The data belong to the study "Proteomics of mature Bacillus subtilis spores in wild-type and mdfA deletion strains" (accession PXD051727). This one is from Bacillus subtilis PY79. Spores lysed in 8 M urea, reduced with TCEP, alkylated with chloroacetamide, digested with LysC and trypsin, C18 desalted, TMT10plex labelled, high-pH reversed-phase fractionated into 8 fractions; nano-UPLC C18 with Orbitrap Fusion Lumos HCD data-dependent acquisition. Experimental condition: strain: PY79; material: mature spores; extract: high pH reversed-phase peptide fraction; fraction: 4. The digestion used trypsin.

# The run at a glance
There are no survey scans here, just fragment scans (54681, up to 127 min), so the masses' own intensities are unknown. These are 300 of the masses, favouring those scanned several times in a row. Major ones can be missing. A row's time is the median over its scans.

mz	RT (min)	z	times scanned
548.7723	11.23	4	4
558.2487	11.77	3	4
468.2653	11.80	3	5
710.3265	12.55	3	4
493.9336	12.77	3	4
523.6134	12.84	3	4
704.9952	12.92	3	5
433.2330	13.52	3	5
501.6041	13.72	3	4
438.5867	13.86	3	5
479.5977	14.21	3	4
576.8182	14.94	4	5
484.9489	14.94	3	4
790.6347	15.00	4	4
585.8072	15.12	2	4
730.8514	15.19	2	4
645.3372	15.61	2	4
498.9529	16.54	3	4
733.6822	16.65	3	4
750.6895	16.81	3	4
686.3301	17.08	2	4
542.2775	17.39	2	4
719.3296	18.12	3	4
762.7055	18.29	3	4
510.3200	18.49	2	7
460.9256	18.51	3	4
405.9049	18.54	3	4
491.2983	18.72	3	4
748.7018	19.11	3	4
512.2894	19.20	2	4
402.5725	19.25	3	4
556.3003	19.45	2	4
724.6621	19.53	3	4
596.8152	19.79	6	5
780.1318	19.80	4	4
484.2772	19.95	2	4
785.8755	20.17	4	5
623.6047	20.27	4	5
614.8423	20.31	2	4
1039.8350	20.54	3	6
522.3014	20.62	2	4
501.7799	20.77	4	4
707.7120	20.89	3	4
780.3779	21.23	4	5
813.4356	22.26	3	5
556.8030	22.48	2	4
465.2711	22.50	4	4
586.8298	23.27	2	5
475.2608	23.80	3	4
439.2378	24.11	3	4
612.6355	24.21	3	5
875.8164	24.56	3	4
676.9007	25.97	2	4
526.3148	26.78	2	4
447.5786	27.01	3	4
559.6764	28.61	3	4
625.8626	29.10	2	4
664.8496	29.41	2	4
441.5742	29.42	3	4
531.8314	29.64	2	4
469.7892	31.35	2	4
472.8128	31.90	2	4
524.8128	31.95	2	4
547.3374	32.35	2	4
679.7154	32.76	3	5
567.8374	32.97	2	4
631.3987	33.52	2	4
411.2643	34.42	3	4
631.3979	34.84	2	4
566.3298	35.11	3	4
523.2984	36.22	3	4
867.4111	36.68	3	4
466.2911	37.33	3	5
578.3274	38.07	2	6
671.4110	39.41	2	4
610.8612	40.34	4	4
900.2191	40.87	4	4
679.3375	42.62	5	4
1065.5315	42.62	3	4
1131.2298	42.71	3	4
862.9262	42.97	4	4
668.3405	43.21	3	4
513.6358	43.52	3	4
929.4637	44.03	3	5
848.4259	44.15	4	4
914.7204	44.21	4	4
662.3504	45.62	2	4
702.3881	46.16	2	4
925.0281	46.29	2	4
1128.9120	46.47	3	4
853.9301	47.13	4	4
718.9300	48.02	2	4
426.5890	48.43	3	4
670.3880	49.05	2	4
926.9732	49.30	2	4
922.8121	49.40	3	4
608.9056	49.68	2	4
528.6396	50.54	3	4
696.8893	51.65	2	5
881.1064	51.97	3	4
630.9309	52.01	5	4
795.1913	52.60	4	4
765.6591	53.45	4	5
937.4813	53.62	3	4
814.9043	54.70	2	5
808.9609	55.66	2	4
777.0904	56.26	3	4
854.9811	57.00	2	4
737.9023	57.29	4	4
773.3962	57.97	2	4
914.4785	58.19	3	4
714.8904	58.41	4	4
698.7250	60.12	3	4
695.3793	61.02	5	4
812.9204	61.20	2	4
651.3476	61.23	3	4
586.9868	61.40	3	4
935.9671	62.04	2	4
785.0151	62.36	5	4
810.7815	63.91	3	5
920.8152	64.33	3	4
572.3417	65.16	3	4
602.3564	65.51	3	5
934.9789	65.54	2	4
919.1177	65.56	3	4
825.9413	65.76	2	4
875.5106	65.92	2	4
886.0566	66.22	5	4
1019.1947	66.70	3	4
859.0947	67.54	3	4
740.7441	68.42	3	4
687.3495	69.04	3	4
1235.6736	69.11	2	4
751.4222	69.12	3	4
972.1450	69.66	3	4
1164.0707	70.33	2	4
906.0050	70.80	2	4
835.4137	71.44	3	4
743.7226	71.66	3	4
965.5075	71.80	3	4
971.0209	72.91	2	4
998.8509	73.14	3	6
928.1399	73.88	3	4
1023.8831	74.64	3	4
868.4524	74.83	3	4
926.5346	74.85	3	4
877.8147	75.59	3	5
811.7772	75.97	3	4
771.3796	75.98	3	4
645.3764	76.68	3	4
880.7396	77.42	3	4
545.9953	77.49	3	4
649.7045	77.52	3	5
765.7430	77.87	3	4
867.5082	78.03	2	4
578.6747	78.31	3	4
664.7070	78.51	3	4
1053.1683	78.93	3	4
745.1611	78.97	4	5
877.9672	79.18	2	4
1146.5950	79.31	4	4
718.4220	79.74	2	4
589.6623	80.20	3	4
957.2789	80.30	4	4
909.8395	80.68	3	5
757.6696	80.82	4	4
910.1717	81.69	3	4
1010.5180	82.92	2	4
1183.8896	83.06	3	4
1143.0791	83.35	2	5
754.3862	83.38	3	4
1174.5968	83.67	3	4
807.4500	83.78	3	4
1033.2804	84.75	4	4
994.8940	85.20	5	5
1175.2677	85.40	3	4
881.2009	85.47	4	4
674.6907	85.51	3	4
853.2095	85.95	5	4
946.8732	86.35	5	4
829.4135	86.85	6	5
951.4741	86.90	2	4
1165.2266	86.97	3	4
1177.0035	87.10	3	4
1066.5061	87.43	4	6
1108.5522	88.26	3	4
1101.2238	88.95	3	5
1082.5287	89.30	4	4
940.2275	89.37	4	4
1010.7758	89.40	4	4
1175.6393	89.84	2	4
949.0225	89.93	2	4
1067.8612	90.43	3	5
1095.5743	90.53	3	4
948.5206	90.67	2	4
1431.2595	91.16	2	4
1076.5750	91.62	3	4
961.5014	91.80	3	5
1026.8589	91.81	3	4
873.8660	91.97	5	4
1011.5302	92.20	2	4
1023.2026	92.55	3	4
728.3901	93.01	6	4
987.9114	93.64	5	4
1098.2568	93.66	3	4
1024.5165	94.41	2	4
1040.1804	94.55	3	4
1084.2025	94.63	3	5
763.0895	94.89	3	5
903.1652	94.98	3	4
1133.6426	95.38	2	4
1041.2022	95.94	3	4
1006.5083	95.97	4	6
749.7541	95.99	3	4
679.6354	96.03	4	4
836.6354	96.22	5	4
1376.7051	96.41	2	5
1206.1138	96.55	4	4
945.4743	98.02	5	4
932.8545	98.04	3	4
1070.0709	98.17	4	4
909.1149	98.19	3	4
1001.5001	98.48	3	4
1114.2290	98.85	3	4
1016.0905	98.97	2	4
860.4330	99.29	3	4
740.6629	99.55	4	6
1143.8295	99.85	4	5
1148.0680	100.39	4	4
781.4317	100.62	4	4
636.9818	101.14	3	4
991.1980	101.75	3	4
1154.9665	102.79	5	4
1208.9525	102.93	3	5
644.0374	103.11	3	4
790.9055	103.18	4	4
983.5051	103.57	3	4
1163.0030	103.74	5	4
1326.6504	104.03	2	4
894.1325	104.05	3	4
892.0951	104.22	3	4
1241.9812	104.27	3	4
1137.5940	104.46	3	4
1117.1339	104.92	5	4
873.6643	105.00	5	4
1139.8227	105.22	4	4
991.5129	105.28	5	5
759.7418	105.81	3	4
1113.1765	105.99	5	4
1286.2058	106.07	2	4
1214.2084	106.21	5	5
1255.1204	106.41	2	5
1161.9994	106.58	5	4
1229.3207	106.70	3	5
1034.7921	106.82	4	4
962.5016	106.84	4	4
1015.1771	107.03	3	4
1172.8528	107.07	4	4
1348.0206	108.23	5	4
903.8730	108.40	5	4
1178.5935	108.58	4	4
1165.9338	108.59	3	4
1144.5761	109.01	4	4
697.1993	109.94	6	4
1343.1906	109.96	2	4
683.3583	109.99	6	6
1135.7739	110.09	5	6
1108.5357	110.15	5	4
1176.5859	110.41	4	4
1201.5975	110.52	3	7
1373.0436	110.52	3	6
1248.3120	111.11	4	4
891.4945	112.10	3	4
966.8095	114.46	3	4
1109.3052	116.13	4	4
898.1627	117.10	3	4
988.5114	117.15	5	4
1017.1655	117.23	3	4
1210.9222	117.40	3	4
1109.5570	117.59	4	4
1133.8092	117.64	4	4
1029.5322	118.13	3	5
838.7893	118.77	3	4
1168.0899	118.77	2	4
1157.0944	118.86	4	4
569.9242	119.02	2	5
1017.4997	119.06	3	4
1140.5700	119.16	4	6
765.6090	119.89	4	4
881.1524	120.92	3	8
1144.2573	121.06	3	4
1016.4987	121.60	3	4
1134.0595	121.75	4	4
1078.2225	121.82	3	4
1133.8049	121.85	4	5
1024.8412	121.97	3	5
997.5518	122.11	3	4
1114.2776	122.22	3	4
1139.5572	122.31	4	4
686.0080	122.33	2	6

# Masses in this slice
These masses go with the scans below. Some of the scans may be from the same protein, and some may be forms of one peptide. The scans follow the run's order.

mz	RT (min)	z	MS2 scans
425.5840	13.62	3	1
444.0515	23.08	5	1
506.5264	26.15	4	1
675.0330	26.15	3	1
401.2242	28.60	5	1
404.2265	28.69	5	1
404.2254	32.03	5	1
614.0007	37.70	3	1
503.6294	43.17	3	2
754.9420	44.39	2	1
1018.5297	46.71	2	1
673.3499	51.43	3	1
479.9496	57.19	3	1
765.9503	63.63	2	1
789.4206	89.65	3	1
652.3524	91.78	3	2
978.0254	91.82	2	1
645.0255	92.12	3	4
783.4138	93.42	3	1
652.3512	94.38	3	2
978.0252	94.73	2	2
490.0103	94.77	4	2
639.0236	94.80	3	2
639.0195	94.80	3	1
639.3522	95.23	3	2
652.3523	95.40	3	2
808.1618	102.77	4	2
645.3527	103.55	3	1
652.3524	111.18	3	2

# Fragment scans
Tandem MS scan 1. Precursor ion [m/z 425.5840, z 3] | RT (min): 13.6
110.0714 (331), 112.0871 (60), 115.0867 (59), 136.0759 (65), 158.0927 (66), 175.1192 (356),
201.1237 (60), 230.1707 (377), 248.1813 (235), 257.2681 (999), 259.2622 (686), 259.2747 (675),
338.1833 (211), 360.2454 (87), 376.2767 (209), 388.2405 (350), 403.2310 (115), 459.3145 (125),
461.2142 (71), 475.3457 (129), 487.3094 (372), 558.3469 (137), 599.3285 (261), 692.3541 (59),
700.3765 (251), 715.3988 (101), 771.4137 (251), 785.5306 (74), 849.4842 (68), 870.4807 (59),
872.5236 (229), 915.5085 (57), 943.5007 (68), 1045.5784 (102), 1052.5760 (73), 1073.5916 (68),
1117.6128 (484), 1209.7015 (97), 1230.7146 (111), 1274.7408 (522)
Peak labels:
imm(R-NH3): 112.0871
y1-NH3: 158.0927
y1: 175.1192
tag ion: 230.1707
a2: 360.2454
b2: 388.2405
y3: 403.2310
a3: 459.3145
b3: 487.3094
b4: 558.3469
y5-NH3: 599.3285
y6-NH3: 700.3765
y7-NH3: 771.4137
y8-NH3: 870.4807
b7: 872.5236
p: 1274.7408
Candidate: (tmt)-GTVATGRVER
How sure: secure
Protein: Elongation factor Tu (tuf, P33166)

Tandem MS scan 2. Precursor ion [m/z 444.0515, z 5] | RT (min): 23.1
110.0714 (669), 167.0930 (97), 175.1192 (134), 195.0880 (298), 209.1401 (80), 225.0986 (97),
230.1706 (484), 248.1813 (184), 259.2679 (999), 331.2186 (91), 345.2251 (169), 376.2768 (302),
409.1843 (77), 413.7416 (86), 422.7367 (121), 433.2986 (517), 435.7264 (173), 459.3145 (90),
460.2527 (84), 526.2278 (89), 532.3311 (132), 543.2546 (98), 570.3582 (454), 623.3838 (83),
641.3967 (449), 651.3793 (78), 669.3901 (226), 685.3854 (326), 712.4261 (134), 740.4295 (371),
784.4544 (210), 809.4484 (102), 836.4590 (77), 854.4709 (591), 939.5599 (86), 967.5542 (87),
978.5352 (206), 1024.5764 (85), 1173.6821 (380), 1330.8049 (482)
Peak labels:
imm(H): 110.0714
internal-GH-CO: 167.0930
internal-GH: 195.0880
internal-SH: 225.0986
tag ion: 230.1706
y1: 376.2768
internal-GHVD: 409.1843
y2: 433.2986
b3: 532.3311
y3: 570.3582
a4: 641.3967
b4-H2O: 651.3793
b4: 669.3901
y4: 685.3854
b5: 740.4295
y5: 784.4544
b6-H2O: 836.4590
b6: 854.4709
a7: 939.5599
b7: 967.5542
y7: 978.5352
b8: 1024.5764
Candidate: SK(tmt)SHANIGTIGHVDHGK(tmt)
How sure: secure
Protein: Elongation factor Tu (tuf, P33166)

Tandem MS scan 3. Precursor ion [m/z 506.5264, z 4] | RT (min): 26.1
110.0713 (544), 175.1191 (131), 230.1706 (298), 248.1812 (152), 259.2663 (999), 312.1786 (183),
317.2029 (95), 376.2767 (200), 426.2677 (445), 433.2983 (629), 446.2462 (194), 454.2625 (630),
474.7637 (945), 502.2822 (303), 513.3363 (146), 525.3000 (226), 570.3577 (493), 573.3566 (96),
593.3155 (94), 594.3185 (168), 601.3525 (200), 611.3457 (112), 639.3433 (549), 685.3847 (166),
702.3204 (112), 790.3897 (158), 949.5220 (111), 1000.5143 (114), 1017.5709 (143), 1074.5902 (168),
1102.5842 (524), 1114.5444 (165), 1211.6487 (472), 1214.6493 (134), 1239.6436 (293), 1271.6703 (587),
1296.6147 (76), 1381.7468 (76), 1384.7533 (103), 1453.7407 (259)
Peak labels: no ion series assigned
Candidate: unknown

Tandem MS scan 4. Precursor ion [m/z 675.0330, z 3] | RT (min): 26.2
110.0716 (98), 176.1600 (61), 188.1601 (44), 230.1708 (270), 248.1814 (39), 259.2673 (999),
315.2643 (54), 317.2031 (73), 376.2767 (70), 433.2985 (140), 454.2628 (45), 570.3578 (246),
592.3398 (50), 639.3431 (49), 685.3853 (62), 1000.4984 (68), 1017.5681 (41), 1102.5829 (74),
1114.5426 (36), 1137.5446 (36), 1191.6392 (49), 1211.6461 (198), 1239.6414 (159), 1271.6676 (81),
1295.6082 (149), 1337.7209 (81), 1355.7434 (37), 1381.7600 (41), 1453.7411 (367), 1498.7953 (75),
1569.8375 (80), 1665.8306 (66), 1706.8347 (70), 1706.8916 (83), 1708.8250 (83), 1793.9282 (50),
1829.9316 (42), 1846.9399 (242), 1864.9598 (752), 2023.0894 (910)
Peak labels: no ion series assigned
Candidate: not identified

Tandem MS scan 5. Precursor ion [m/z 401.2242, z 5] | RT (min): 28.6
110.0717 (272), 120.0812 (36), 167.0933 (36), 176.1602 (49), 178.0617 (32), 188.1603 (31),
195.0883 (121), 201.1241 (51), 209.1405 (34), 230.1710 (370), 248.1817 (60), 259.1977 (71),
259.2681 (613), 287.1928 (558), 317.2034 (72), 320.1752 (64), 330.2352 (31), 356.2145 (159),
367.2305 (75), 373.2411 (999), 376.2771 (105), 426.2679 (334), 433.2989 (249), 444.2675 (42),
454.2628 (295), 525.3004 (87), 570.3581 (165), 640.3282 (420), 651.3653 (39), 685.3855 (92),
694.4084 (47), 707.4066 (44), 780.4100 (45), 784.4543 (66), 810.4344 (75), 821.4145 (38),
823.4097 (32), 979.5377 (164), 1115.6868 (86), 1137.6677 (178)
Compared with scan 2, the neutral mass is about 214.14 Da lighter. Recurring here: scan 2's y1, y2, y3, y4 and y5. Moved by the same mass: scan 2's b6 to 640.3282 (b4 here), b8 to 810.4344 (b6 here).
Peak labels:
imm(H): 110.0717
tag ion: 230.1710
b1: 317.2034
y1: 376.2771
a2: 426.2679
y2: 433.2989
b2: 454.2628
b3: 525.3004
y3: 570.3581
b4: 640.3282
y4: 685.3855
y5: 784.4543
b6: 810.4344
Candidate: (tmt)-SHAN(deam)IGTIGHVDHGK(tmt)
How sure: secure
Protein: Elongation factor Tu (tuf, P33166)

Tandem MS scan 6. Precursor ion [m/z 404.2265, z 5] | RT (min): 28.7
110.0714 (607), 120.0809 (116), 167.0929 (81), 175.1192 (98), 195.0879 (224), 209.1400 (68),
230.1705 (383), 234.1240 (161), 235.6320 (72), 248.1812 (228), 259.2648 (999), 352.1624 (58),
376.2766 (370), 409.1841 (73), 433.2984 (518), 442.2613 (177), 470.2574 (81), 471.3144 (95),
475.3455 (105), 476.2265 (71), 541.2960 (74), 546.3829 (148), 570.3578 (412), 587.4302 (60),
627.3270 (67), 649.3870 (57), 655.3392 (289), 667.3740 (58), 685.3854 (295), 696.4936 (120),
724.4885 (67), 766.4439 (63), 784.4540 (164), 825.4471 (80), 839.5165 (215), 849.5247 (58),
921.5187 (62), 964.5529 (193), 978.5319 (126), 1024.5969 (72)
Compared with scan 5, this peptide measures about 15.01 Da heavier. Shared peaks include that scan's y1, y2, y3, y4 and y5. Shifted by that mass: that scan's b4 to 655.3392, b6 to 825.4471.
Peak labels:
imm(H): 110.0714
internal-GH-CO: 167.0929
internal-GH: 195.0879
tag ion: 230.1705
b2 2+: 235.6320
internal-HVD: 352.1624
y1: 376.2766
internal-GHVD: 409.1841
y2: 433.2984
a2: 442.2613
b2: 470.2574
b3: 541.2960
y3: 570.3578
b4: 655.3392
y4-H2O: 667.3740
y4: 685.3854
y5-H2O: 766.4439
y5: 784.4540
b6: 825.4471
y6: 921.5187
y7: 978.5319
Candidate: (tmt)-SH(ox)ANIGTIGHVDHGK(tmt)
How sure: favoured
Protein: Elongation factor Tu (tuf, P33166), if the peptide is right

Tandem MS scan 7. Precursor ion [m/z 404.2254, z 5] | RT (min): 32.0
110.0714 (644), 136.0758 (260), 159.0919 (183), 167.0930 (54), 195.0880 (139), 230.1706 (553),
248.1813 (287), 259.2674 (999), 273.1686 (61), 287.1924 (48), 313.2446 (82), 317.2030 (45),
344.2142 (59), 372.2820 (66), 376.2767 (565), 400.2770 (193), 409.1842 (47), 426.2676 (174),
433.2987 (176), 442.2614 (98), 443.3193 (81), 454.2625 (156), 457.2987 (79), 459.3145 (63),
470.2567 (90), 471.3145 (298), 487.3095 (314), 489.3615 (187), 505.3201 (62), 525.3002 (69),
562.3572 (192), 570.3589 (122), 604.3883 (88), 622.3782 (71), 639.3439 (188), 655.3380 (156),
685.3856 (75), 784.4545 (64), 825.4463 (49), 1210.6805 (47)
Peak labels:
imm(H): 110.0714
tag ion: 230.1706
b1: 317.2030
y1: 376.2767
internal-VDHG: 409.1842
a2: 426.2676
y2: 433.2987
b2: 454.2625
b3: 525.3002
y3: 570.3589
b4: 639.3439
y4: 685.3856
y5: 784.4545
Candidate: (tmt)-SHANIGTIGH(ox)VDHGK(tmt)
How sure: outside chance
Alternatives: (tmt)-SH(ox)ANIGTIGHVDHGK(tmt) - outside chance
These differ only in where the modification sits.
Protein: Elongation factor Tu (tuf, P33166), if the peptide is right

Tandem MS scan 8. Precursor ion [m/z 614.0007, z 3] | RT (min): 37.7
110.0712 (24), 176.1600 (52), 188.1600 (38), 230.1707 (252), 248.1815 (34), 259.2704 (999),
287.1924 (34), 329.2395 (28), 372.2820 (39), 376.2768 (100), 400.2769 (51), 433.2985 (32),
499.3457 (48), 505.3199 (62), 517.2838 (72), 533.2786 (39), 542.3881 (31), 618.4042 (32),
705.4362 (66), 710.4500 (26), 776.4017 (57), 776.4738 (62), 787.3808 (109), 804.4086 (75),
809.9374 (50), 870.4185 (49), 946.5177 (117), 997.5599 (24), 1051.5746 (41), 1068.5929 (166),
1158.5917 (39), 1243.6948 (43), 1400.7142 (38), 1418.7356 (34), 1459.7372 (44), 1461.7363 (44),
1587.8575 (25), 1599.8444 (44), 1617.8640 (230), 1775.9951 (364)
Peak labels:
tag ion: 230.1707
y1: 376.2768
y2: 505.3199
b3: 533.2786
y3: 618.4042
y4: 705.4362
y5: 776.4738
b5-NH3: 787.3808
b5: 804.4086
b9-CH4SO: 1158.5917
Candidate: (tmt)-STDRDM(ox)IASLEK(tmt)
How sure: probable
Protein: Pyruvate kinase (pyk, P80885)

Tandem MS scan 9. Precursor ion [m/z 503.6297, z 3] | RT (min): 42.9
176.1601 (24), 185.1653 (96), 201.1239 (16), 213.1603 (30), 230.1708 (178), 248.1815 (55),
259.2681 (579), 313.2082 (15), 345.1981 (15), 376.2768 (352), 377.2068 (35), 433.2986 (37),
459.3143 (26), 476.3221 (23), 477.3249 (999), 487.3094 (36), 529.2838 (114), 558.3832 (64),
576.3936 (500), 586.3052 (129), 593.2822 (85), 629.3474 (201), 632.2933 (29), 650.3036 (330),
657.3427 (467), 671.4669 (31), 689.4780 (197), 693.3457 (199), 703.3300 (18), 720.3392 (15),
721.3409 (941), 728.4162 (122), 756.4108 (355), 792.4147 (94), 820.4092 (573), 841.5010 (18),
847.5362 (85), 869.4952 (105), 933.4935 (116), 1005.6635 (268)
Peak labels:
internal-VL-CO: 185.1653
internal-VT: 201.1239
internal-VL: 213.1603
tag ion: 230.1708
y1: 376.2768
b1: 377.2068
y2-H2O: 459.3143
y2: 477.3249
b3-CH4SO: 529.2838
y3-H2O: 558.3832
y3: 576.3936
b4-CH4SO: 586.3052
b3: 593.2822
b4-H2O: 632.2933
b4: 650.3036
b5-CH4SO: 657.3427
y4-H2O: 671.4669
y4: 689.4780
a5: 693.3457
b5-H2O: 703.3300
b5: 721.3409
b6-CH4SO: 756.4108
a6: 792.4147
b6: 820.4092
b7-CH4SO: 869.4952
b7: 933.4935
Candidate: (tmt)-M(ox)TDGAVLVTK(tmt)
How sure: secure
Protein: Pyruvate kinase (pyk, P80885)

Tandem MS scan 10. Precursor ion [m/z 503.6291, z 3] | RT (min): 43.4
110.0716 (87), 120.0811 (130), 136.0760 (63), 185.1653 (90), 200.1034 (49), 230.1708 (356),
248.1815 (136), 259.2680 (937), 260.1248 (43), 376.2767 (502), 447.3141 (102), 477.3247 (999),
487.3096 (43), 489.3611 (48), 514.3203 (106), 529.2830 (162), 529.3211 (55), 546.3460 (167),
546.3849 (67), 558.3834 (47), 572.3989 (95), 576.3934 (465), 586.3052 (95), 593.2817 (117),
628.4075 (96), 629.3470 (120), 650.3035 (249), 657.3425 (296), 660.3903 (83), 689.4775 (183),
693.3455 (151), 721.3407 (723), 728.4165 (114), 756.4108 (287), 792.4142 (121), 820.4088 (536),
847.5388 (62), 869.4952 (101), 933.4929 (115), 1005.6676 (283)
Same precursor as scan 9. Shared peaks include scan 9's b4, b5, b6, b7, y1, y2, y3 and y4.
Peak labels:
tag ion: 230.1708
y1: 376.2767
y2: 477.3247
b3-CH4SO: 529.2830
y3-H2O: 558.3834
y3: 576.3934
b4-CH4SO: 586.3052
b3: 593.2817
b4: 650.3035
b5-CH4SO: 657.3425
y4: 689.4775
a5: 693.3455
b5: 721.3407
b6-CH4SO: 756.4108
a6: 792.4142
b6: 820.4088
b7-CH4SO: 869.4952
b7: 933.4929
Candidate: (tmt)-M(ox)TDGAVLVTK(tmt)
How sure: secure
Protein: Pyruvate kinase (pyk, P80885)

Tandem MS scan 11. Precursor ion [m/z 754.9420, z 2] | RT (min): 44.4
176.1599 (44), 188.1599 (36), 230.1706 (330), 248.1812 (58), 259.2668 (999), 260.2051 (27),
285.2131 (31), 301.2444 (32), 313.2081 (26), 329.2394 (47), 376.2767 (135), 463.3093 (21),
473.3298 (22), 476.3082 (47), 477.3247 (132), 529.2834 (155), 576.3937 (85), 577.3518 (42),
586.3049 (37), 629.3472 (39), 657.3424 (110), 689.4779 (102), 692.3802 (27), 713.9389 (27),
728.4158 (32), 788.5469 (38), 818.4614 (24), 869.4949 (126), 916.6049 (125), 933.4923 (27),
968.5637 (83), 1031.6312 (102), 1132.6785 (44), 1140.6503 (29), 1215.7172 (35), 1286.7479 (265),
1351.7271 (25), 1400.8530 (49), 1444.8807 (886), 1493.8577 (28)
Same neutral mass as scan 9, in a different charge state. Recurring here: scan 9's b7, y1, y2, y3 and y4.
Peak labels:
tag ion: 230.1706
y1: 376.2767
y2: 477.3247
b3-CH4SO: 529.2834
y3: 576.3937
b4-CH4SO: 586.3049
b5-CH4SO: 657.3424
y4: 689.4779
y5: 788.5469
b7-CH4SO: 869.4949
y7: 916.6049
b7: 933.4923
b8-CH4SO: 968.5637
y8: 1031.6312
y9: 1132.6785
Candidate: (tmt)-M(ox)TDGAVLVTK(tmt)
How sure: secure
Protein: Pyruvate kinase (pyk, P80885)

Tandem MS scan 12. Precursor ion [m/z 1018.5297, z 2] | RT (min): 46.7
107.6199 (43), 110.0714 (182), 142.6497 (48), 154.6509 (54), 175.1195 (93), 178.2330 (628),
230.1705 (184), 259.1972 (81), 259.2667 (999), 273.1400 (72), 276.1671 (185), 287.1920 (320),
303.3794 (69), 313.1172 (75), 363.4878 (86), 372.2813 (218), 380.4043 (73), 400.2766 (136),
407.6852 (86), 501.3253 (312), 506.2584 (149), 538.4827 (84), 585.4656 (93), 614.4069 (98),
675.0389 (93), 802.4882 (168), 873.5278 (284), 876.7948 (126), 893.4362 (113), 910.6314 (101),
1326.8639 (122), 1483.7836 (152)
Peak labels:
imm(H): 110.0714
y1: 175.1195
tag ion: 230.1705
a1: 259.1972
y2: 276.1671
b1: 287.1920
a2: 372.2813
b2: 400.2766
b3: 501.3253
y4: 506.2584
b4: 614.4069
b6: 802.4882
b7: 873.5278
Candidate: (tmt)-GITISTAHVEYETETR
How sure: secure
Protein: Elongation factor Tu (tuf, P33166)

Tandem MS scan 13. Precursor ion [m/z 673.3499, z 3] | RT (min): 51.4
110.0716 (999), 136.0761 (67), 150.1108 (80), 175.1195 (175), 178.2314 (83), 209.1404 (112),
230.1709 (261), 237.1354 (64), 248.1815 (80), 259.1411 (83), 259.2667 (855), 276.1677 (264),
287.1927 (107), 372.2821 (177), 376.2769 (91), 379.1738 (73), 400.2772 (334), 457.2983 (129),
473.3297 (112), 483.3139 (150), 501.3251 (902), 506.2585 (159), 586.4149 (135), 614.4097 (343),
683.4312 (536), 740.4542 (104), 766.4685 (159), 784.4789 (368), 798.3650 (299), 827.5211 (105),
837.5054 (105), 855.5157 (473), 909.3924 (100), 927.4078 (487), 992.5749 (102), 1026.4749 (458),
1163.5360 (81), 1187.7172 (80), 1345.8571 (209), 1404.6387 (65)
Peak labels:
imm(H): 110.0716
imm(Y): 136.0761
y1: 175.1195
internal-HV-CO: 209.1404
tag ion: 230.1709
internal-HV: 237.1354
y2-NH3: 259.1411
y2: 276.1677
b1: 287.1927
a2: 372.2821
internal-S(-h2o)TAH: 379.1738
b2: 400.2772
a3: 473.3297
b3-H2O: 483.3139
b3: 501.3251
y4: 506.2585
a4: 586.4149
b4: 614.4097
b5: 683.4312
b6-H2O: 766.4685
b6: 784.4789
y6: 798.3650
a7: 827.5211
b7-H2O: 837.5054
b7: 855.5157
y7-H2O: 909.3924
y7: 927.4078
b8: 992.5749
y8: 1026.4749
y9: 1163.5360
y12: 1404.6387
Candidate: (tmt)-GITIS(-h2o)TAHVEYETETR
How sure: uncertain
Alternatives: (tmt)-GITIST(-h2o)AHVEYETETR - uncertain
These differ only in where the modification sits.
Protein: Elongation factor Tu (tuf, P33166)

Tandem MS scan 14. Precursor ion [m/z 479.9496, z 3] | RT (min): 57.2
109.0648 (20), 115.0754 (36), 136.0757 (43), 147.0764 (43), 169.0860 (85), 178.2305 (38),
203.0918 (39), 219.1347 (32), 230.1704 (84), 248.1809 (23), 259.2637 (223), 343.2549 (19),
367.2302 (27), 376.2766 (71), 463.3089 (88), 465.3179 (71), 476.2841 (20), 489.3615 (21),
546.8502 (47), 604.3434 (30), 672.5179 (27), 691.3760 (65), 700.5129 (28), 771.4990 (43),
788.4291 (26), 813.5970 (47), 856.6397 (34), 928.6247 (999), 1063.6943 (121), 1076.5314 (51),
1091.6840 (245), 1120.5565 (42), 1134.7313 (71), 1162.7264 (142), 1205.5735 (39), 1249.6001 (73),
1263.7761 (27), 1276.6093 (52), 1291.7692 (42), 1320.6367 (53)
Peak labels:
imm(Y): 136.0757
y2: 147.0764
tag ion: 230.1704
a2: 672.5179
b2: 700.5129
b3: 813.5970
b4: 928.6247
a5: 1063.6943
b5: 1091.6840
a6: 1134.7313
b6: 1162.7264
a7: 1263.7761
b7: 1291.7692
Candidate: (tmt)-K(tmt)LLDYAEAG
How sure: secure
Protein: Elongation factor Tu (tuf, P33166)

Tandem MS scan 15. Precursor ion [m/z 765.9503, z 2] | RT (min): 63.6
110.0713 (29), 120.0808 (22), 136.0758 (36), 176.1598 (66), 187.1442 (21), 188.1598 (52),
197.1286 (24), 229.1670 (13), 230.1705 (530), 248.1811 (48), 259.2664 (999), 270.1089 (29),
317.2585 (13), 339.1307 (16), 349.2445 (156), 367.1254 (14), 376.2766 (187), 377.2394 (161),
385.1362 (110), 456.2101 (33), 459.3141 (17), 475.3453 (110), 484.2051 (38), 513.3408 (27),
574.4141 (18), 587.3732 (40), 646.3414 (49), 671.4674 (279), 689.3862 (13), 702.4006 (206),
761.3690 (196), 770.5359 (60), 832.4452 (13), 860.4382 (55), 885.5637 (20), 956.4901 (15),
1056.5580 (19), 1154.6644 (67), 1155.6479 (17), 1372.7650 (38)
Peak labels:
imm(F): 120.0808
tag ion: 230.1705
internal-PGD: 270.1089
a1: 349.2445
y1: 376.2766
b1: 377.2394
internal-PGDD: 385.1362
y2: 475.3453
internal-PGDDV: 484.2051
y3: 574.4141
b4: 646.3414
y4: 671.4674
b5: 761.3690
y5: 770.5359
a6: 832.4452
b6: 860.4382
y6: 885.5637
b8: 1056.5580
y9: 1154.6644
Candidate: (tmt)-FPGDDVPVVK(tmt)
How sure: secure
Protein: Elongation factor Tu (tuf, P33166)

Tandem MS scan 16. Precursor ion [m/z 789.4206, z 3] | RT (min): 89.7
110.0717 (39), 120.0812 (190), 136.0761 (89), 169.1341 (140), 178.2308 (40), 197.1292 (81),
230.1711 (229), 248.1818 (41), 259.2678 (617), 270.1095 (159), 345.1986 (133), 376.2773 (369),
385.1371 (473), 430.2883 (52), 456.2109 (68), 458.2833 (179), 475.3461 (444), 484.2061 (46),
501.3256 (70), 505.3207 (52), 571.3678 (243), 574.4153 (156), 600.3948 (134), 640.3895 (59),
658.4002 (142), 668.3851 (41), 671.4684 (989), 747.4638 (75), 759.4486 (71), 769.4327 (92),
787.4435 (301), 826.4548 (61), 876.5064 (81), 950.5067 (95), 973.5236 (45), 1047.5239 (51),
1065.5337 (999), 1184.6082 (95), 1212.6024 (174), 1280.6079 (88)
Against scan 15, this peptide measures about 835.35 Da heavier. The peaks in common include that scan's y1, y2, y3 and y4. Moved by the same mass: that scan's b1 to 1212.6024 (b8 here).
Peak labels:
imm(F): 120.0812
imm(Y): 136.0761
internal-VP-CO: 169.1341
internal-VP: 197.1292
tag ion: 230.1711
internal-PGD: 270.1095
b1: 345.1986
y1: 376.2773
internal-PGDD: 385.1371
a2: 430.2883
b2: 458.2833
y2: 475.3461
internal-PGDDV: 484.2061
b3: 571.3678
y3: 574.4153
b4-H2O: 640.3895
b4: 658.4002
y4: 671.4684
a5: 759.4486
b5-H2O: 769.4327
b5: 787.4435
b6: 950.5067
b7-H2O: 1047.5239
b7: 1065.5337
a8: 1184.6082
b8: 1212.6024
Candidate: (tmt)-DLLSEYDFPGDDVPVVK(tmt)
How sure: secure
Protein: Elongation factor Tu (tuf, P33166)
Probable co-eluting peptide: (tmt)-ASIVFEC(cam)EDIFGTYEK(tmt) [z=3] - b3 501.3256, y2 505.3207, b4 600.3948, y3 668.3851, b5 747.4638, y5 826.4548, b6 876.5064, y6 973.5236, b9 1280.6079

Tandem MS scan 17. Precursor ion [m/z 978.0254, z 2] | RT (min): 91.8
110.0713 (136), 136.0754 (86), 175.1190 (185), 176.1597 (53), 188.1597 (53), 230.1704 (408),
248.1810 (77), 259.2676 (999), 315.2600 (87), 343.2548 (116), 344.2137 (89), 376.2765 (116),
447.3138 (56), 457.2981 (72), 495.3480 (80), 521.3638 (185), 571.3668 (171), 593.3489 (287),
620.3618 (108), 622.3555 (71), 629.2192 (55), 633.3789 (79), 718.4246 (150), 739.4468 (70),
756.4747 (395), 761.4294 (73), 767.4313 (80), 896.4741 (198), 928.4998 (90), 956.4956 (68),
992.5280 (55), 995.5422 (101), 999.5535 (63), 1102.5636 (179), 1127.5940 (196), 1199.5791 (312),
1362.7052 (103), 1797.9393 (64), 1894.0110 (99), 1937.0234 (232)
Peak labels:
imm(Y): 136.0754
y1: 175.1190
tag ion: 230.1704
a1: 315.2600
b1: 343.2548
b3: 571.3668
y7-NH3: 739.4468
y7: 756.4747
a6: 928.4998
b6: 956.4956
y10: 999.5535
b9: 1199.5791
Candidate: (tmt)-LLDYAEAGDNIGALLR, carrying a sodium ion in place of a proton (+21.982 Da) at an undetermined site
How sure: uncertain
Protein: Elongation factor Tu (tuf, P33166), if the peptide is right

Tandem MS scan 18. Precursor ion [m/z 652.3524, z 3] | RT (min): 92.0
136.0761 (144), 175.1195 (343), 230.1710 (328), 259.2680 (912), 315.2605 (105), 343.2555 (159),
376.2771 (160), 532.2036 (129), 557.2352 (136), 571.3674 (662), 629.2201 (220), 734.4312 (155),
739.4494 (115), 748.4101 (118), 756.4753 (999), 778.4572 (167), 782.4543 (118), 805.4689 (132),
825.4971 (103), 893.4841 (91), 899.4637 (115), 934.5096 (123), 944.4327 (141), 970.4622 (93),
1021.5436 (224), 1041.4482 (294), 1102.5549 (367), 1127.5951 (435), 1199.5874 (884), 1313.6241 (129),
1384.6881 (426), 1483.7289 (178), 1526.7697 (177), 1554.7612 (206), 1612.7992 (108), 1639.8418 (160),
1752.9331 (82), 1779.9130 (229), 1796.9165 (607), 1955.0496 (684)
Peak labels: no ion series assigned
Candidate: no reliable match

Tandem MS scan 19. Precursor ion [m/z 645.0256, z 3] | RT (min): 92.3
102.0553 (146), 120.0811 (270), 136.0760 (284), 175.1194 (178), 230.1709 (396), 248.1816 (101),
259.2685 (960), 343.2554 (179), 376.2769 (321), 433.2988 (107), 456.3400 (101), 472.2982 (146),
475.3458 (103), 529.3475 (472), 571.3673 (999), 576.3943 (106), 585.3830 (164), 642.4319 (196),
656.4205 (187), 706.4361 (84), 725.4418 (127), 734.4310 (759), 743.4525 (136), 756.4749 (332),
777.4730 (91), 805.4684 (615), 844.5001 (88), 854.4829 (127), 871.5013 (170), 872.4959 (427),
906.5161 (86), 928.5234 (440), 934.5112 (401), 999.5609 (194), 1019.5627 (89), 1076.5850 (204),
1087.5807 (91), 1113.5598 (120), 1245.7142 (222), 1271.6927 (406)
Peak labels:
imm(E): 102.0553
imm(Y): 136.0760
y1: 175.1194
tag ion: 230.1709
b1: 343.2554
b2: 456.3400
y5: 529.3475
b3: 571.3673
y6: 642.4319
a4: 706.4361
b4: 734.4310
y7: 756.4749
a5: 777.4730
b5: 805.4684
y8-NH3: 854.4829
y8: 871.5013
a6: 906.5161
y9: 928.5234
b6: 934.5112
y10: 999.5609
Candidate: (tmt)-LLDYAEAGDNIGALLR
How sure: secure
Protein: Elongation factor Tu (tuf, P33166)

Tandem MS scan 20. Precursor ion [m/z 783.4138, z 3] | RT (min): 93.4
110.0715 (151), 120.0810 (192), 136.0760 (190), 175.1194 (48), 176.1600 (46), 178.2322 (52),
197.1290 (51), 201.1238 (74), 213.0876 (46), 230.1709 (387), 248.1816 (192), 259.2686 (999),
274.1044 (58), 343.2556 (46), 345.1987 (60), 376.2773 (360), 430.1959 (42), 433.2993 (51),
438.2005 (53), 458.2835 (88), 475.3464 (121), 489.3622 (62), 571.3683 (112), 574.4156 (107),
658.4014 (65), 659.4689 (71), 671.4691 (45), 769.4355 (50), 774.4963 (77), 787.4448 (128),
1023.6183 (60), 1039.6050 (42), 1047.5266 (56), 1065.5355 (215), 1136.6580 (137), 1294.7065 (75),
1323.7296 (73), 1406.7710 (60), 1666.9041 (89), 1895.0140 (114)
Peak labels:
imm(F): 120.0810
imm(Y): 136.0760
tag ion: 230.1709
b1: 345.1987
y1: 376.2773
b2: 458.2835
y2: 475.3464
b3: 571.3683
y3: 574.4156
b4: 658.4014
y4: 671.4691
b5-H2O: 769.4355
b5: 787.4448
y8: 1039.6050
b7-H2O: 1047.5266
b7: 1065.5355
y9: 1136.6580
Candidate: (tmt)-DLLSEYDFPGDD(-h2o)VPVVK(tmt)
How sure: uncertain
Alternatives: (tmt)-DLLSEYDFPGD(-h2o)DVPVVK(tmt) - uncertain
These differ only in where the modification sits.
Protein: Elongation factor Tu (tuf, P33166)

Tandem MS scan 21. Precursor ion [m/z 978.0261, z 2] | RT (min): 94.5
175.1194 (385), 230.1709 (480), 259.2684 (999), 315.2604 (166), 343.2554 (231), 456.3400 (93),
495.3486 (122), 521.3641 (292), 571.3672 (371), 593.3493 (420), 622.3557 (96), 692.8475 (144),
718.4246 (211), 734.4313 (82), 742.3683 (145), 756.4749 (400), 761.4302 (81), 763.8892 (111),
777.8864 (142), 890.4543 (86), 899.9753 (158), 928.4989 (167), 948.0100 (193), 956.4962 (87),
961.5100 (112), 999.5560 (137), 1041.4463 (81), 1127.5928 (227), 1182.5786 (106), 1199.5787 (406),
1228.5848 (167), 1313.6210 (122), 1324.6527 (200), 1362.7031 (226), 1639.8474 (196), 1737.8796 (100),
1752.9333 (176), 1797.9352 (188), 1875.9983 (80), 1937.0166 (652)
Relative to scan 19, this peptide measures about 21.98 Da heavier. Recurring here: scan 19's b1, b2, b3, b4, y1, y7 and y10. Shifted by that mass: that scan's b6 to 956.4962.
Peak labels:
y1: 175.1194
tag ion: 230.1709
a1: 315.2604
b1: 343.2554
b2: 456.3400
b3: 571.3672
y13 2+: 692.8475
b4: 734.4313
y7: 756.4749
a6: 928.4989
b6: 956.4962
y10: 999.5560
b9: 1199.5787
b10: 1313.6210
Candidate: (tmt)-LLDYAEAGDNIGALLR with a sodium ion in place of a proton (+21.982 Da) (unlocalised)
How sure: probable
Protein: Elongation factor Tu (tuf, P33166)

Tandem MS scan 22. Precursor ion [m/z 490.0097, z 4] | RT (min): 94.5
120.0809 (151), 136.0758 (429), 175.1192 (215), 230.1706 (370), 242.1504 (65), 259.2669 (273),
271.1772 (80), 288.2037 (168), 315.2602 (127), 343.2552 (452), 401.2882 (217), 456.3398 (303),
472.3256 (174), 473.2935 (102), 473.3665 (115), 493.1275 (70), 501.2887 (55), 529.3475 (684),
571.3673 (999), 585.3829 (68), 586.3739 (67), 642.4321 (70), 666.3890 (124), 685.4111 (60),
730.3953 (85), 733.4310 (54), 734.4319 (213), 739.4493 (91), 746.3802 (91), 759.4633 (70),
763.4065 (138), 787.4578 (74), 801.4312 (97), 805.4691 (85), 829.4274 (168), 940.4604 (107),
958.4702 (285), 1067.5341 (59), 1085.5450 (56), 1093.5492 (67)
Peak labels: no ion series assigned
Candidate: no reliable match

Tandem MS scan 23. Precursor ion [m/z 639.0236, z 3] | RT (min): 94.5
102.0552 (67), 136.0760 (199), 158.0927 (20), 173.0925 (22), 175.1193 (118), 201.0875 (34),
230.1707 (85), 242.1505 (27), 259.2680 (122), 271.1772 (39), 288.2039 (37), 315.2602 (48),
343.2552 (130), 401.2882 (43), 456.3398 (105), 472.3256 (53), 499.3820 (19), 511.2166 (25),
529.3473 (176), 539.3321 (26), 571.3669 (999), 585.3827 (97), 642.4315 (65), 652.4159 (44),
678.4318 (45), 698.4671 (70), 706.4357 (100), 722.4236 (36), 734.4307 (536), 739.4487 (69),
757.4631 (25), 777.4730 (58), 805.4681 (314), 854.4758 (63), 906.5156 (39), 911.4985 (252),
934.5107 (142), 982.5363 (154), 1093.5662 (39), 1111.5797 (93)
Peak labels:
imm(E): 102.0552
imm(Y): 136.0760
y1-NH3: 158.0927
internal-AE-CO: 173.0925
y1: 175.1193
internal-AE: 201.0875
tag ion: 230.1707
internal-IGA: 242.1505
y2-NH3: 271.1772
y2: 288.2039
a1: 315.2602
b1: 343.2552
y3: 401.2882
b2: 456.3398
y4: 472.3256
y5: 529.3473
b3: 571.3669
y6: 642.4315
a4: 706.4357
b4: 734.4307
y7-NH3: 739.4487
a5: 777.4730
b5: 805.4681
a6: 906.5156
b6: 934.5107
y11-NH3: 1093.5662
Candidate: (tmt)-LLDYAEAGD(-h2o)NIGALLR
How sure: uncertain
Alternatives: (tmt)-LLDYAE(-h2o)AGDNIGALLR - outside chance
These differ only in where the modification sits.
Protein: Elongation factor Tu (tuf, P33166), if the peptide is right

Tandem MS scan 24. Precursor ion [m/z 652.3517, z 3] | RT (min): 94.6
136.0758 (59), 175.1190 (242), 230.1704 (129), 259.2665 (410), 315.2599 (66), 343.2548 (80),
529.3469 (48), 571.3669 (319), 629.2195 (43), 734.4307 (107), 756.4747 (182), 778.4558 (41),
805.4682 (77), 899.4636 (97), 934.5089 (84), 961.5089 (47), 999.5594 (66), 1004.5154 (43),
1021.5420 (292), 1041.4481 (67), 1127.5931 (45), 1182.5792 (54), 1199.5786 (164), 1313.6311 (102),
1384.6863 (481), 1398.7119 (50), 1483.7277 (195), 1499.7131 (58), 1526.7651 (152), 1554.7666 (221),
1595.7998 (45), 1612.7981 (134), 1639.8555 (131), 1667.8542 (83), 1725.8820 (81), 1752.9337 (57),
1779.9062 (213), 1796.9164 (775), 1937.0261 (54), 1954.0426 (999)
Same neutral mass as scan 21, at another charge and at about the same time. Recurring here: that scan's b1, b3, b4, b9, b10, y1, y7 and y10.
Peak labels:
imm(Y): 136.0758
y1: 175.1190
tag ion: 230.1704
a1: 315.2599
b1: 343.2548
y5: 529.3469
b3: 571.3669
b4: 734.4307
y7: 756.4747
b5: 805.4682
y10: 999.5594
b9: 1199.5786
b10: 1313.6311
y13: 1384.6863
b12: 1483.7277
y14: 1499.7131
a13: 1526.7651
b13: 1554.7666
y15: 1612.7981
a14: 1639.8555
b14: 1667.8542
Candidate: (tmt)-LLDYAEAGDNIGALLR, carrying a sodium ion in place of a proton (+21.982 Da) at an undetermined site
How sure: probable
Protein: Elongation factor Tu (tuf, P33166)

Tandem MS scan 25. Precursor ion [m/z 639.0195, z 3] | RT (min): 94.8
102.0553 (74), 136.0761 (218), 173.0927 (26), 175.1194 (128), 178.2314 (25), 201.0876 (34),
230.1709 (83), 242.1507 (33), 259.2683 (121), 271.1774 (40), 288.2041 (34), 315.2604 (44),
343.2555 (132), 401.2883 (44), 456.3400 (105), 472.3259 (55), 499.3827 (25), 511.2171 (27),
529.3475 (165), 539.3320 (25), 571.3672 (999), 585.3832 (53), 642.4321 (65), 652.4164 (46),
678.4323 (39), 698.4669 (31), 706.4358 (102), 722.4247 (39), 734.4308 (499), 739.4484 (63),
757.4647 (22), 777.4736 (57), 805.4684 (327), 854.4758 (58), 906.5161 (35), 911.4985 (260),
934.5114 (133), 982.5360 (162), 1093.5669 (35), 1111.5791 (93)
Relative to scan 19, the neutral mass is about 18.02 Da lighter. Shared peaks include that scan's b2, b3, b4, b5, b6, y1, y5 and y6.
Peak labels:
imm(E): 102.0553
imm(Y): 136.0761
internal-AE-CO: 173.0927
y1: 175.1194
internal-AE: 201.0876
tag ion: 230.1709
internal-IGA: 242.1507
y2-NH3: 271.1774
y2: 288.2041
a1: 315.2604
b1: 343.2555
y3: 401.2883
b2: 456.3400
y4: 472.3259
y5: 529.3475
b3: 571.3672
y6: 642.4321
a4: 706.4358
b4: 734.4308
y7-NH3: 739.4484
a5: 777.4736
b5: 805.4684
a6: 906.5161
b6: 934.5114
y11-NH3: 1093.5669
Candidate: (tmt)-LLDYAEAGD(-h2o)NIGALLR
How sure: uncertain
Alternatives: (tmt)-LLDYAE(-h2o)AGDNIGALLR - outside chance
These differ only in where the modification sits.
Protein: Elongation factor Tu (tuf, P33166), if the peptide is right

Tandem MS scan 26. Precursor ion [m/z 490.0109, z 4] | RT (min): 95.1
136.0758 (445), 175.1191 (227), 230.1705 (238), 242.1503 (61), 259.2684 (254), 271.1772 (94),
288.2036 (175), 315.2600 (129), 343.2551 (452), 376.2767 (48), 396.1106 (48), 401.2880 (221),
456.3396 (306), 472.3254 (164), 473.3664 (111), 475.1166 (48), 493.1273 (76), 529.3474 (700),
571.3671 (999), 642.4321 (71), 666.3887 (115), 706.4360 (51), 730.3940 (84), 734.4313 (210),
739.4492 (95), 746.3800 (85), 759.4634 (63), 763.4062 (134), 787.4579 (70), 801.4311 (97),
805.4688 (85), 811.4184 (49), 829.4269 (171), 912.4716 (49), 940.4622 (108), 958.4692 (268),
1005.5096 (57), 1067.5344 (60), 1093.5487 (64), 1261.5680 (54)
Peak labels: no ion series assigned
Candidate: unassigned

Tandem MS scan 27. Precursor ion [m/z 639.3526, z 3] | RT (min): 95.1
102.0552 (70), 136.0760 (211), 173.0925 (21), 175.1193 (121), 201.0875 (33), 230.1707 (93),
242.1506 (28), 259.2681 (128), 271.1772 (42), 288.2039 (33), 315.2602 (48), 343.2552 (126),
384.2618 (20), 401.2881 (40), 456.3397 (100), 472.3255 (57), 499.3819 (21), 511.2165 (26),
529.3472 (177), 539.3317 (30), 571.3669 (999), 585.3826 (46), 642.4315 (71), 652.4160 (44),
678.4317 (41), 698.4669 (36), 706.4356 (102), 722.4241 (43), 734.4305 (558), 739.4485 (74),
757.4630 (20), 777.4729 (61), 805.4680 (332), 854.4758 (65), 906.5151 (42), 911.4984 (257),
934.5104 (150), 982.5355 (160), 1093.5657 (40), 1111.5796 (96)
Compared with scan 19, the neutral mass is about 17.02 Da lighter. Recurring here: that scan's b2, b3, b4, b5, b6, y1, y5 and y6. Moved by the same mass: scan 19's y7 to 739.4485, y8 to 854.4758, y9 to 911.4984, y10 to 982.5355.
Peak labels:
imm(E): 102.0552
imm(Y): 136.0760
internal-AE-CO: 173.0925
y1: 175.1193
internal-AE: 201.0875
tag ion: 230.1707
internal-IGA: 242.1506
y2-NH3: 271.1772
y2: 288.2039
a1: 315.2602
b1: 343.2552
y3-NH3: 384.2618
y3: 401.2881
b2: 456.3397
y4: 472.3255
y5: 529.3472
b3: 571.3669
y6: 642.4315
a4: 706.4356
y7-NH3: 722.4241
b4: 734.4305
y7: 739.4485
a5: 777.4729
b5: 805.4680
y8: 854.4758
a6: 906.5151
y9: 911.4984
b6: 934.5104
y10: 982.5355
y11-H2O: 1093.5657
y11: 1111.5796
Candidate: (tmt)-LLDYAEAGDN(-nh3)IGALLR
How sure: favoured
Protein: Elongation factor Tu (tuf, P33166), if the peptide is right

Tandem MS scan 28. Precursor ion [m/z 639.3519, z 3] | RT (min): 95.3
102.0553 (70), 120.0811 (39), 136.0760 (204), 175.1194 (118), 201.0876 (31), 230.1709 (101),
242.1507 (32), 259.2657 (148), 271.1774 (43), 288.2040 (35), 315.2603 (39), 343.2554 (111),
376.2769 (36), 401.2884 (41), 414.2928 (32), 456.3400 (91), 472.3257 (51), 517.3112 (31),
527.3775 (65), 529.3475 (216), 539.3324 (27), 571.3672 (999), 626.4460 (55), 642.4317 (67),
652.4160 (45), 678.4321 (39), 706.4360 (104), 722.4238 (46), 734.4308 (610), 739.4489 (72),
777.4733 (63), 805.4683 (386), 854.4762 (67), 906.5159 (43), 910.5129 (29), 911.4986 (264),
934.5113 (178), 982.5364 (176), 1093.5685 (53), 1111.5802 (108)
Against scan 19, the neutral mass is about 17.02 Da lighter. Recurring here: scan 19's b2, b3, b4, b5, b6, y1, y5 and y6. Moved by the same mass: scan 19's y7 to 739.4489, y8 to 854.4762, y9 to 911.4986, y10 to 982.5364.
Peak labels:
imm(E): 102.0553
imm(Y): 136.0760
y1: 175.1194
internal-AE: 201.0876
tag ion: 230.1709
internal-IGA: 242.1507
y2-NH3: 271.1774
y2: 288.2040
a1: 315.2603
b1: 343.2554
y3: 401.2884
b2: 456.3400
y4: 472.3257
y5: 529.3475
b3: 571.3672
y6: 642.4317
a4: 706.4360
y7-NH3: 722.4238
b4: 734.4308
y7: 739.4489
a5: 777.4733
b5: 805.4683
y8: 854.4762
a6: 906.5159
y9: 911.4986
b6: 934.5113
y10: 982.5364
y11-H2O: 1093.5685
y11: 1111.5802
Candidate: (tmt)-LLDYAEAGDN(-nh3)IGALLR
How sure: favoured
Protein: Elongation factor Tu (tuf, P33166), if the peptide is right

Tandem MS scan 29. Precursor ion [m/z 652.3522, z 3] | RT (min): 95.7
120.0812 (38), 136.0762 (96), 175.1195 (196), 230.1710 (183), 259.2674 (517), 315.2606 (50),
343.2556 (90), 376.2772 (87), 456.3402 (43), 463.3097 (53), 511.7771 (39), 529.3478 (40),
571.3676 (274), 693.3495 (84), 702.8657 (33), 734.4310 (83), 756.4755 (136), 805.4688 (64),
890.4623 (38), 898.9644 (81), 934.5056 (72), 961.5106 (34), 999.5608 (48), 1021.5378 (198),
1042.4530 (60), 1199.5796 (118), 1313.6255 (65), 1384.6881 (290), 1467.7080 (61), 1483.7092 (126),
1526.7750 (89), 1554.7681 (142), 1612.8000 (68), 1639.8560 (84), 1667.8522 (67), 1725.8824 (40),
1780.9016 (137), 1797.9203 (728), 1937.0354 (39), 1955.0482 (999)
The same precursor as scan 24. A modification may sit on another residue here, which would move the fragments between the two sites. Shared peaks include that scan's b10, b13, b14, y1, y5, y7, y13 and y15.
Peak labels:
imm(Y): 136.0762
y1: 175.1195
tag ion: 230.1710
a1: 315.2606
b1: 343.2556
b2: 456.3402
y5: 529.3478
b3: 571.3676
b4: 734.4310
y7: 756.4755
b5: 805.4688
b6: 934.5056
y10: 1021.5378
b9: 1199.5796
b10: 1313.6255
y13: 1384.6881
a13: 1526.7750
b13: 1554.7681
y15: 1612.8000
a14: 1639.8560
b14: 1667.8522
p: 1955.0482
Candidate: (tmt)-LLDYAEAGDNIGALLR + a sodium ion in place of a proton (+21.982 Da) (site open)
How sure: probable
Protein: Elongation factor Tu (tuf, P33166)

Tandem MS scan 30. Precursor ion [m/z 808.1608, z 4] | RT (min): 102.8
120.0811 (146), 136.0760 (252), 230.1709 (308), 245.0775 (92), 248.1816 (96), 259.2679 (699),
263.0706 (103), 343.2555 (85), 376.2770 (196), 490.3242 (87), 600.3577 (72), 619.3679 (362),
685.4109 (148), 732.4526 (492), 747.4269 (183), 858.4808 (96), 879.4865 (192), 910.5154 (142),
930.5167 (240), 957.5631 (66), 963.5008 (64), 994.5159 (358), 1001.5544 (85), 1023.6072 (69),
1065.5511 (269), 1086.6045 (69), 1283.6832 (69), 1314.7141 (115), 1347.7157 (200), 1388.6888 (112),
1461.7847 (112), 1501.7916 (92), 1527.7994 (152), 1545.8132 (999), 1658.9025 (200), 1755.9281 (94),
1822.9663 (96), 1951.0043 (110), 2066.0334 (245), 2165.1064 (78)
Peak labels:
imm(F): 120.0811
imm(Y): 136.0760
tag ion: 230.1709
internal-DE: 245.0775
internal-M(ox)D: 263.0706
b1: 343.2555
b2: 490.3242
b3: 619.3679
internal-TEK(tmt)P: 685.4109
b4: 732.4526
b5: 879.4865
b6-CH4SO: 930.5167
b6: 994.5159
b7-CH4SO: 1001.5544
b7: 1065.5511
y9: 1347.7157
y11-H2O: 1527.7994
y11: 1545.8132
y12: 1658.9025
y14: 1951.0043
y15: 2066.0334
y16: 2165.1064
Candidate: (tmt)-IFELM(ox)DAVDEYIPTPERDTEK(tmt)PF
How sure: secure
Protein: Elongation factor Tu (tuf, P33166)

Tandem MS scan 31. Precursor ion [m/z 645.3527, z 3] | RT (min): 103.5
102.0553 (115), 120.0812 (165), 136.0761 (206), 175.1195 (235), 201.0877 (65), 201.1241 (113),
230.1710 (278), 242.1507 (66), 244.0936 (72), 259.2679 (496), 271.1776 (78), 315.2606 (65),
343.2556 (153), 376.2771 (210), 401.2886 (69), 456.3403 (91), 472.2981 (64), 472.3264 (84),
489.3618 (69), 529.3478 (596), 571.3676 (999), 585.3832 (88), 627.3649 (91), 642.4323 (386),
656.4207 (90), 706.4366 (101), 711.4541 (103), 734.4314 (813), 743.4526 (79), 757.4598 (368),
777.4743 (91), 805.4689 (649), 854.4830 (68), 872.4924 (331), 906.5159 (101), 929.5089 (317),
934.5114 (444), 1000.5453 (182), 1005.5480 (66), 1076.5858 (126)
Compared with scan 19, this peptide measures about 0.98 Da heavier. The peaks in common include that scan's b2, b3, b4, b5, b6, y1, y5 and y6. Moved by the same mass: that scan's y7 to 757.4598, y8 to 872.4924, y9 to 929.5089, y10 to 1000.5453.
Peak labels:
imm(E): 102.0553
imm(Y): 136.0761
y1: 175.1195
internal-AE: 201.0877
tag ion: 230.1710
internal-IGA: 242.1507
internal-AGD: 244.0936
y2-NH3: 271.1776
a1: 315.2606
b1: 343.2556
y3: 401.2886
b2: 456.3403
y4: 472.3264
y5: 529.3478
b3: 571.3676
y6: 642.4323
a4: 706.4366
b4: 734.4314
y7: 757.4598
a5: 777.4743
b5: 805.4689
y8-H2O: 854.4830
y8: 872.4924
a6: 906.5159
y9: 929.5089
b6: 934.5114
y10: 1000.5453
b7: 1005.5480
Candidate: (tmt)-LLDYAEAGDN(deam)IGALLR
How sure: secure
Protein: Elongation factor Tu (tuf, P33166)

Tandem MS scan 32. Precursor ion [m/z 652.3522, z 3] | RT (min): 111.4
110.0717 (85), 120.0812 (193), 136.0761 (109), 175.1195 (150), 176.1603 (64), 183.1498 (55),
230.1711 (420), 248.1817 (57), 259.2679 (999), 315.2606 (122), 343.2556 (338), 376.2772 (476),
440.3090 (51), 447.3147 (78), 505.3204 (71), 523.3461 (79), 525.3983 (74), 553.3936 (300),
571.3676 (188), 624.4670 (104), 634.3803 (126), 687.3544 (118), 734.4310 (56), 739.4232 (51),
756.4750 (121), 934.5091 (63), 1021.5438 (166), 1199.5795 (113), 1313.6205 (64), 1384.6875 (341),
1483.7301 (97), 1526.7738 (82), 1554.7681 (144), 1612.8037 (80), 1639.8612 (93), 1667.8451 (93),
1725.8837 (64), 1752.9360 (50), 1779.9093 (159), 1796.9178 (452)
Same precursor as scan 29, but 16 min later. Shared peaks include scan 29's b10, b13, b14, y1, y7, y10, y13 and y15.
Peak labels:
imm(Y): 136.0761
y1: 175.1195
tag ion: 230.1711
a1: 315.2606
b1: 343.2556
b3: 571.3676
b4: 734.4310
y7: 756.4750
b6: 934.5091
y10: 1021.5438
b9: 1199.5795
b10: 1313.6205
y13: 1384.6875
b12: 1483.7301
a13: 1526.7738
b13: 1554.7681
y15: 1612.8037
a14: 1639.8612
b14: 1667.8451
Candidate: (tmt)-LLDYAEAGDNIGALLR and a sodium ion in place of a proton (+21.982 Da), position not fixed by the fragments
How sure: probable
Protein: Elongation factor Tu (tuf, P33166)

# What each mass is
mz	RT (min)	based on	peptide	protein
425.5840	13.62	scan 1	(tmt)-GTVATGRVER	tuf
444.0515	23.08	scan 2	SK(tmt)SHANIGTIGHVDHGK(tmt)	tuf
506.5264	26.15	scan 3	not assigned	-
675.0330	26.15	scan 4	not assigned	-
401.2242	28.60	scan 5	(tmt)-SHAN(deam)IGTIGHVDHGK(tmt)	tuf
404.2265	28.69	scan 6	(tmt)-SH(ox)ANIGTIGHVDHGK(tmt) (uncertain)	tuf, if the peptide is right
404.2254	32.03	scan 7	(tmt)-SHANIGTIGH(ox)VDHGK(tmt) (only a guess)	tuf, if the peptide is right
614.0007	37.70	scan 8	(tmt)-STDRDM(ox)IASLEK(tmt)	pyk
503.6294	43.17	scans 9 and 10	(tmt)-M(ox)TDGAVLVTK(tmt)	pyk
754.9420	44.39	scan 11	(tmt)-M(ox)TDGAVLVTK(tmt)	pyk
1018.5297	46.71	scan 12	(tmt)-GITISTAHVEYETETR	tuf
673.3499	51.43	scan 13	(tmt)-GITIS(-h2o)TAHVEYETETR (site uncertain)	tuf
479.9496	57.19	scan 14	(tmt)-K(tmt)LLDYAEAG	tuf
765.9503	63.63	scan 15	(tmt)-FPGDDVPVVK(tmt)	tuf
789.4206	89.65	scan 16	(tmt)-DLLSEYDFPGDDVPVVK(tmt)	tuf
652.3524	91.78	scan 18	not assigned	-
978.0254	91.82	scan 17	(tmt)-LLDYAEAGDNIGALLR plus a sodium ion in place of a proton (+21.982 Da), site not determined (only a guess)	tuf, if the peptide is right
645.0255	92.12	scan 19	(tmt)-LLDYAEAGDNIGALLR	tuf
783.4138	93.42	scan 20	(tmt)-DLLSEYDFPGDD(-h2o)VPVVK(tmt) (site uncertain)	tuf
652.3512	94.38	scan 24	(tmt)-LLDYAEAGDNIGALLR plus a sodium ion in place of a proton (+21.982 Da), site not determined	tuf
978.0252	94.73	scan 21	(tmt)-LLDYAEAGDNIGALLR with a sodium ion in place of a proton (+21.982 Da) (unlocalised)	tuf
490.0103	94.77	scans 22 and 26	not assigned	-
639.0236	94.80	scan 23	(tmt)-LLDYAEAGD(-h2o)NIGALLR (only a guess)	tuf, if the peptide is right
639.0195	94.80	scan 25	(tmt)-LLDYAEAGD(-h2o)NIGALLR (uncertain)	tuf, if the peptide is right
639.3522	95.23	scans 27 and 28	(tmt)-LLDYAEAGDN(-nh3)IGALLR (uncertain)	tuf, if the peptide is right
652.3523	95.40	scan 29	(tmt)-LLDYAEAGDNIGALLR + a sodium ion in place of a proton (+21.982 Da) (site open)	tuf
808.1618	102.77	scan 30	(tmt)-IFELM(ox)DAVDEYIPTPERDTEK(tmt)PF	tuf
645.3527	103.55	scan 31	(tmt)-LLDYAEAGDN(deam)IGALLR	tuf
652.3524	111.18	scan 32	(tmt)-LLDYAEAGDNIGALLR plus a sodium ion in place of a proton (+21.982 Da), site not determined	tuf

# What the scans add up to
- Scans 1, 2, 5, 12, 13, 14, 15, 16, 19, 20, 21, 24, 29, 30, 31 and 32: 9 peptides of Elongation factor Tu (tuf, P33166). These scans cover residues 9-25, 61-76, 157-173, 190-212, 226-235 and 266-282 of its 396 residues. Scans 6, 7, 17, 23, 25, 27 and 28 may belong here too.
- Scans 8, 9, 10 and 11: 2 peptides of Pyruvate kinase (pyk, P80885). These scans cover residues 504-525 of its 585 residues.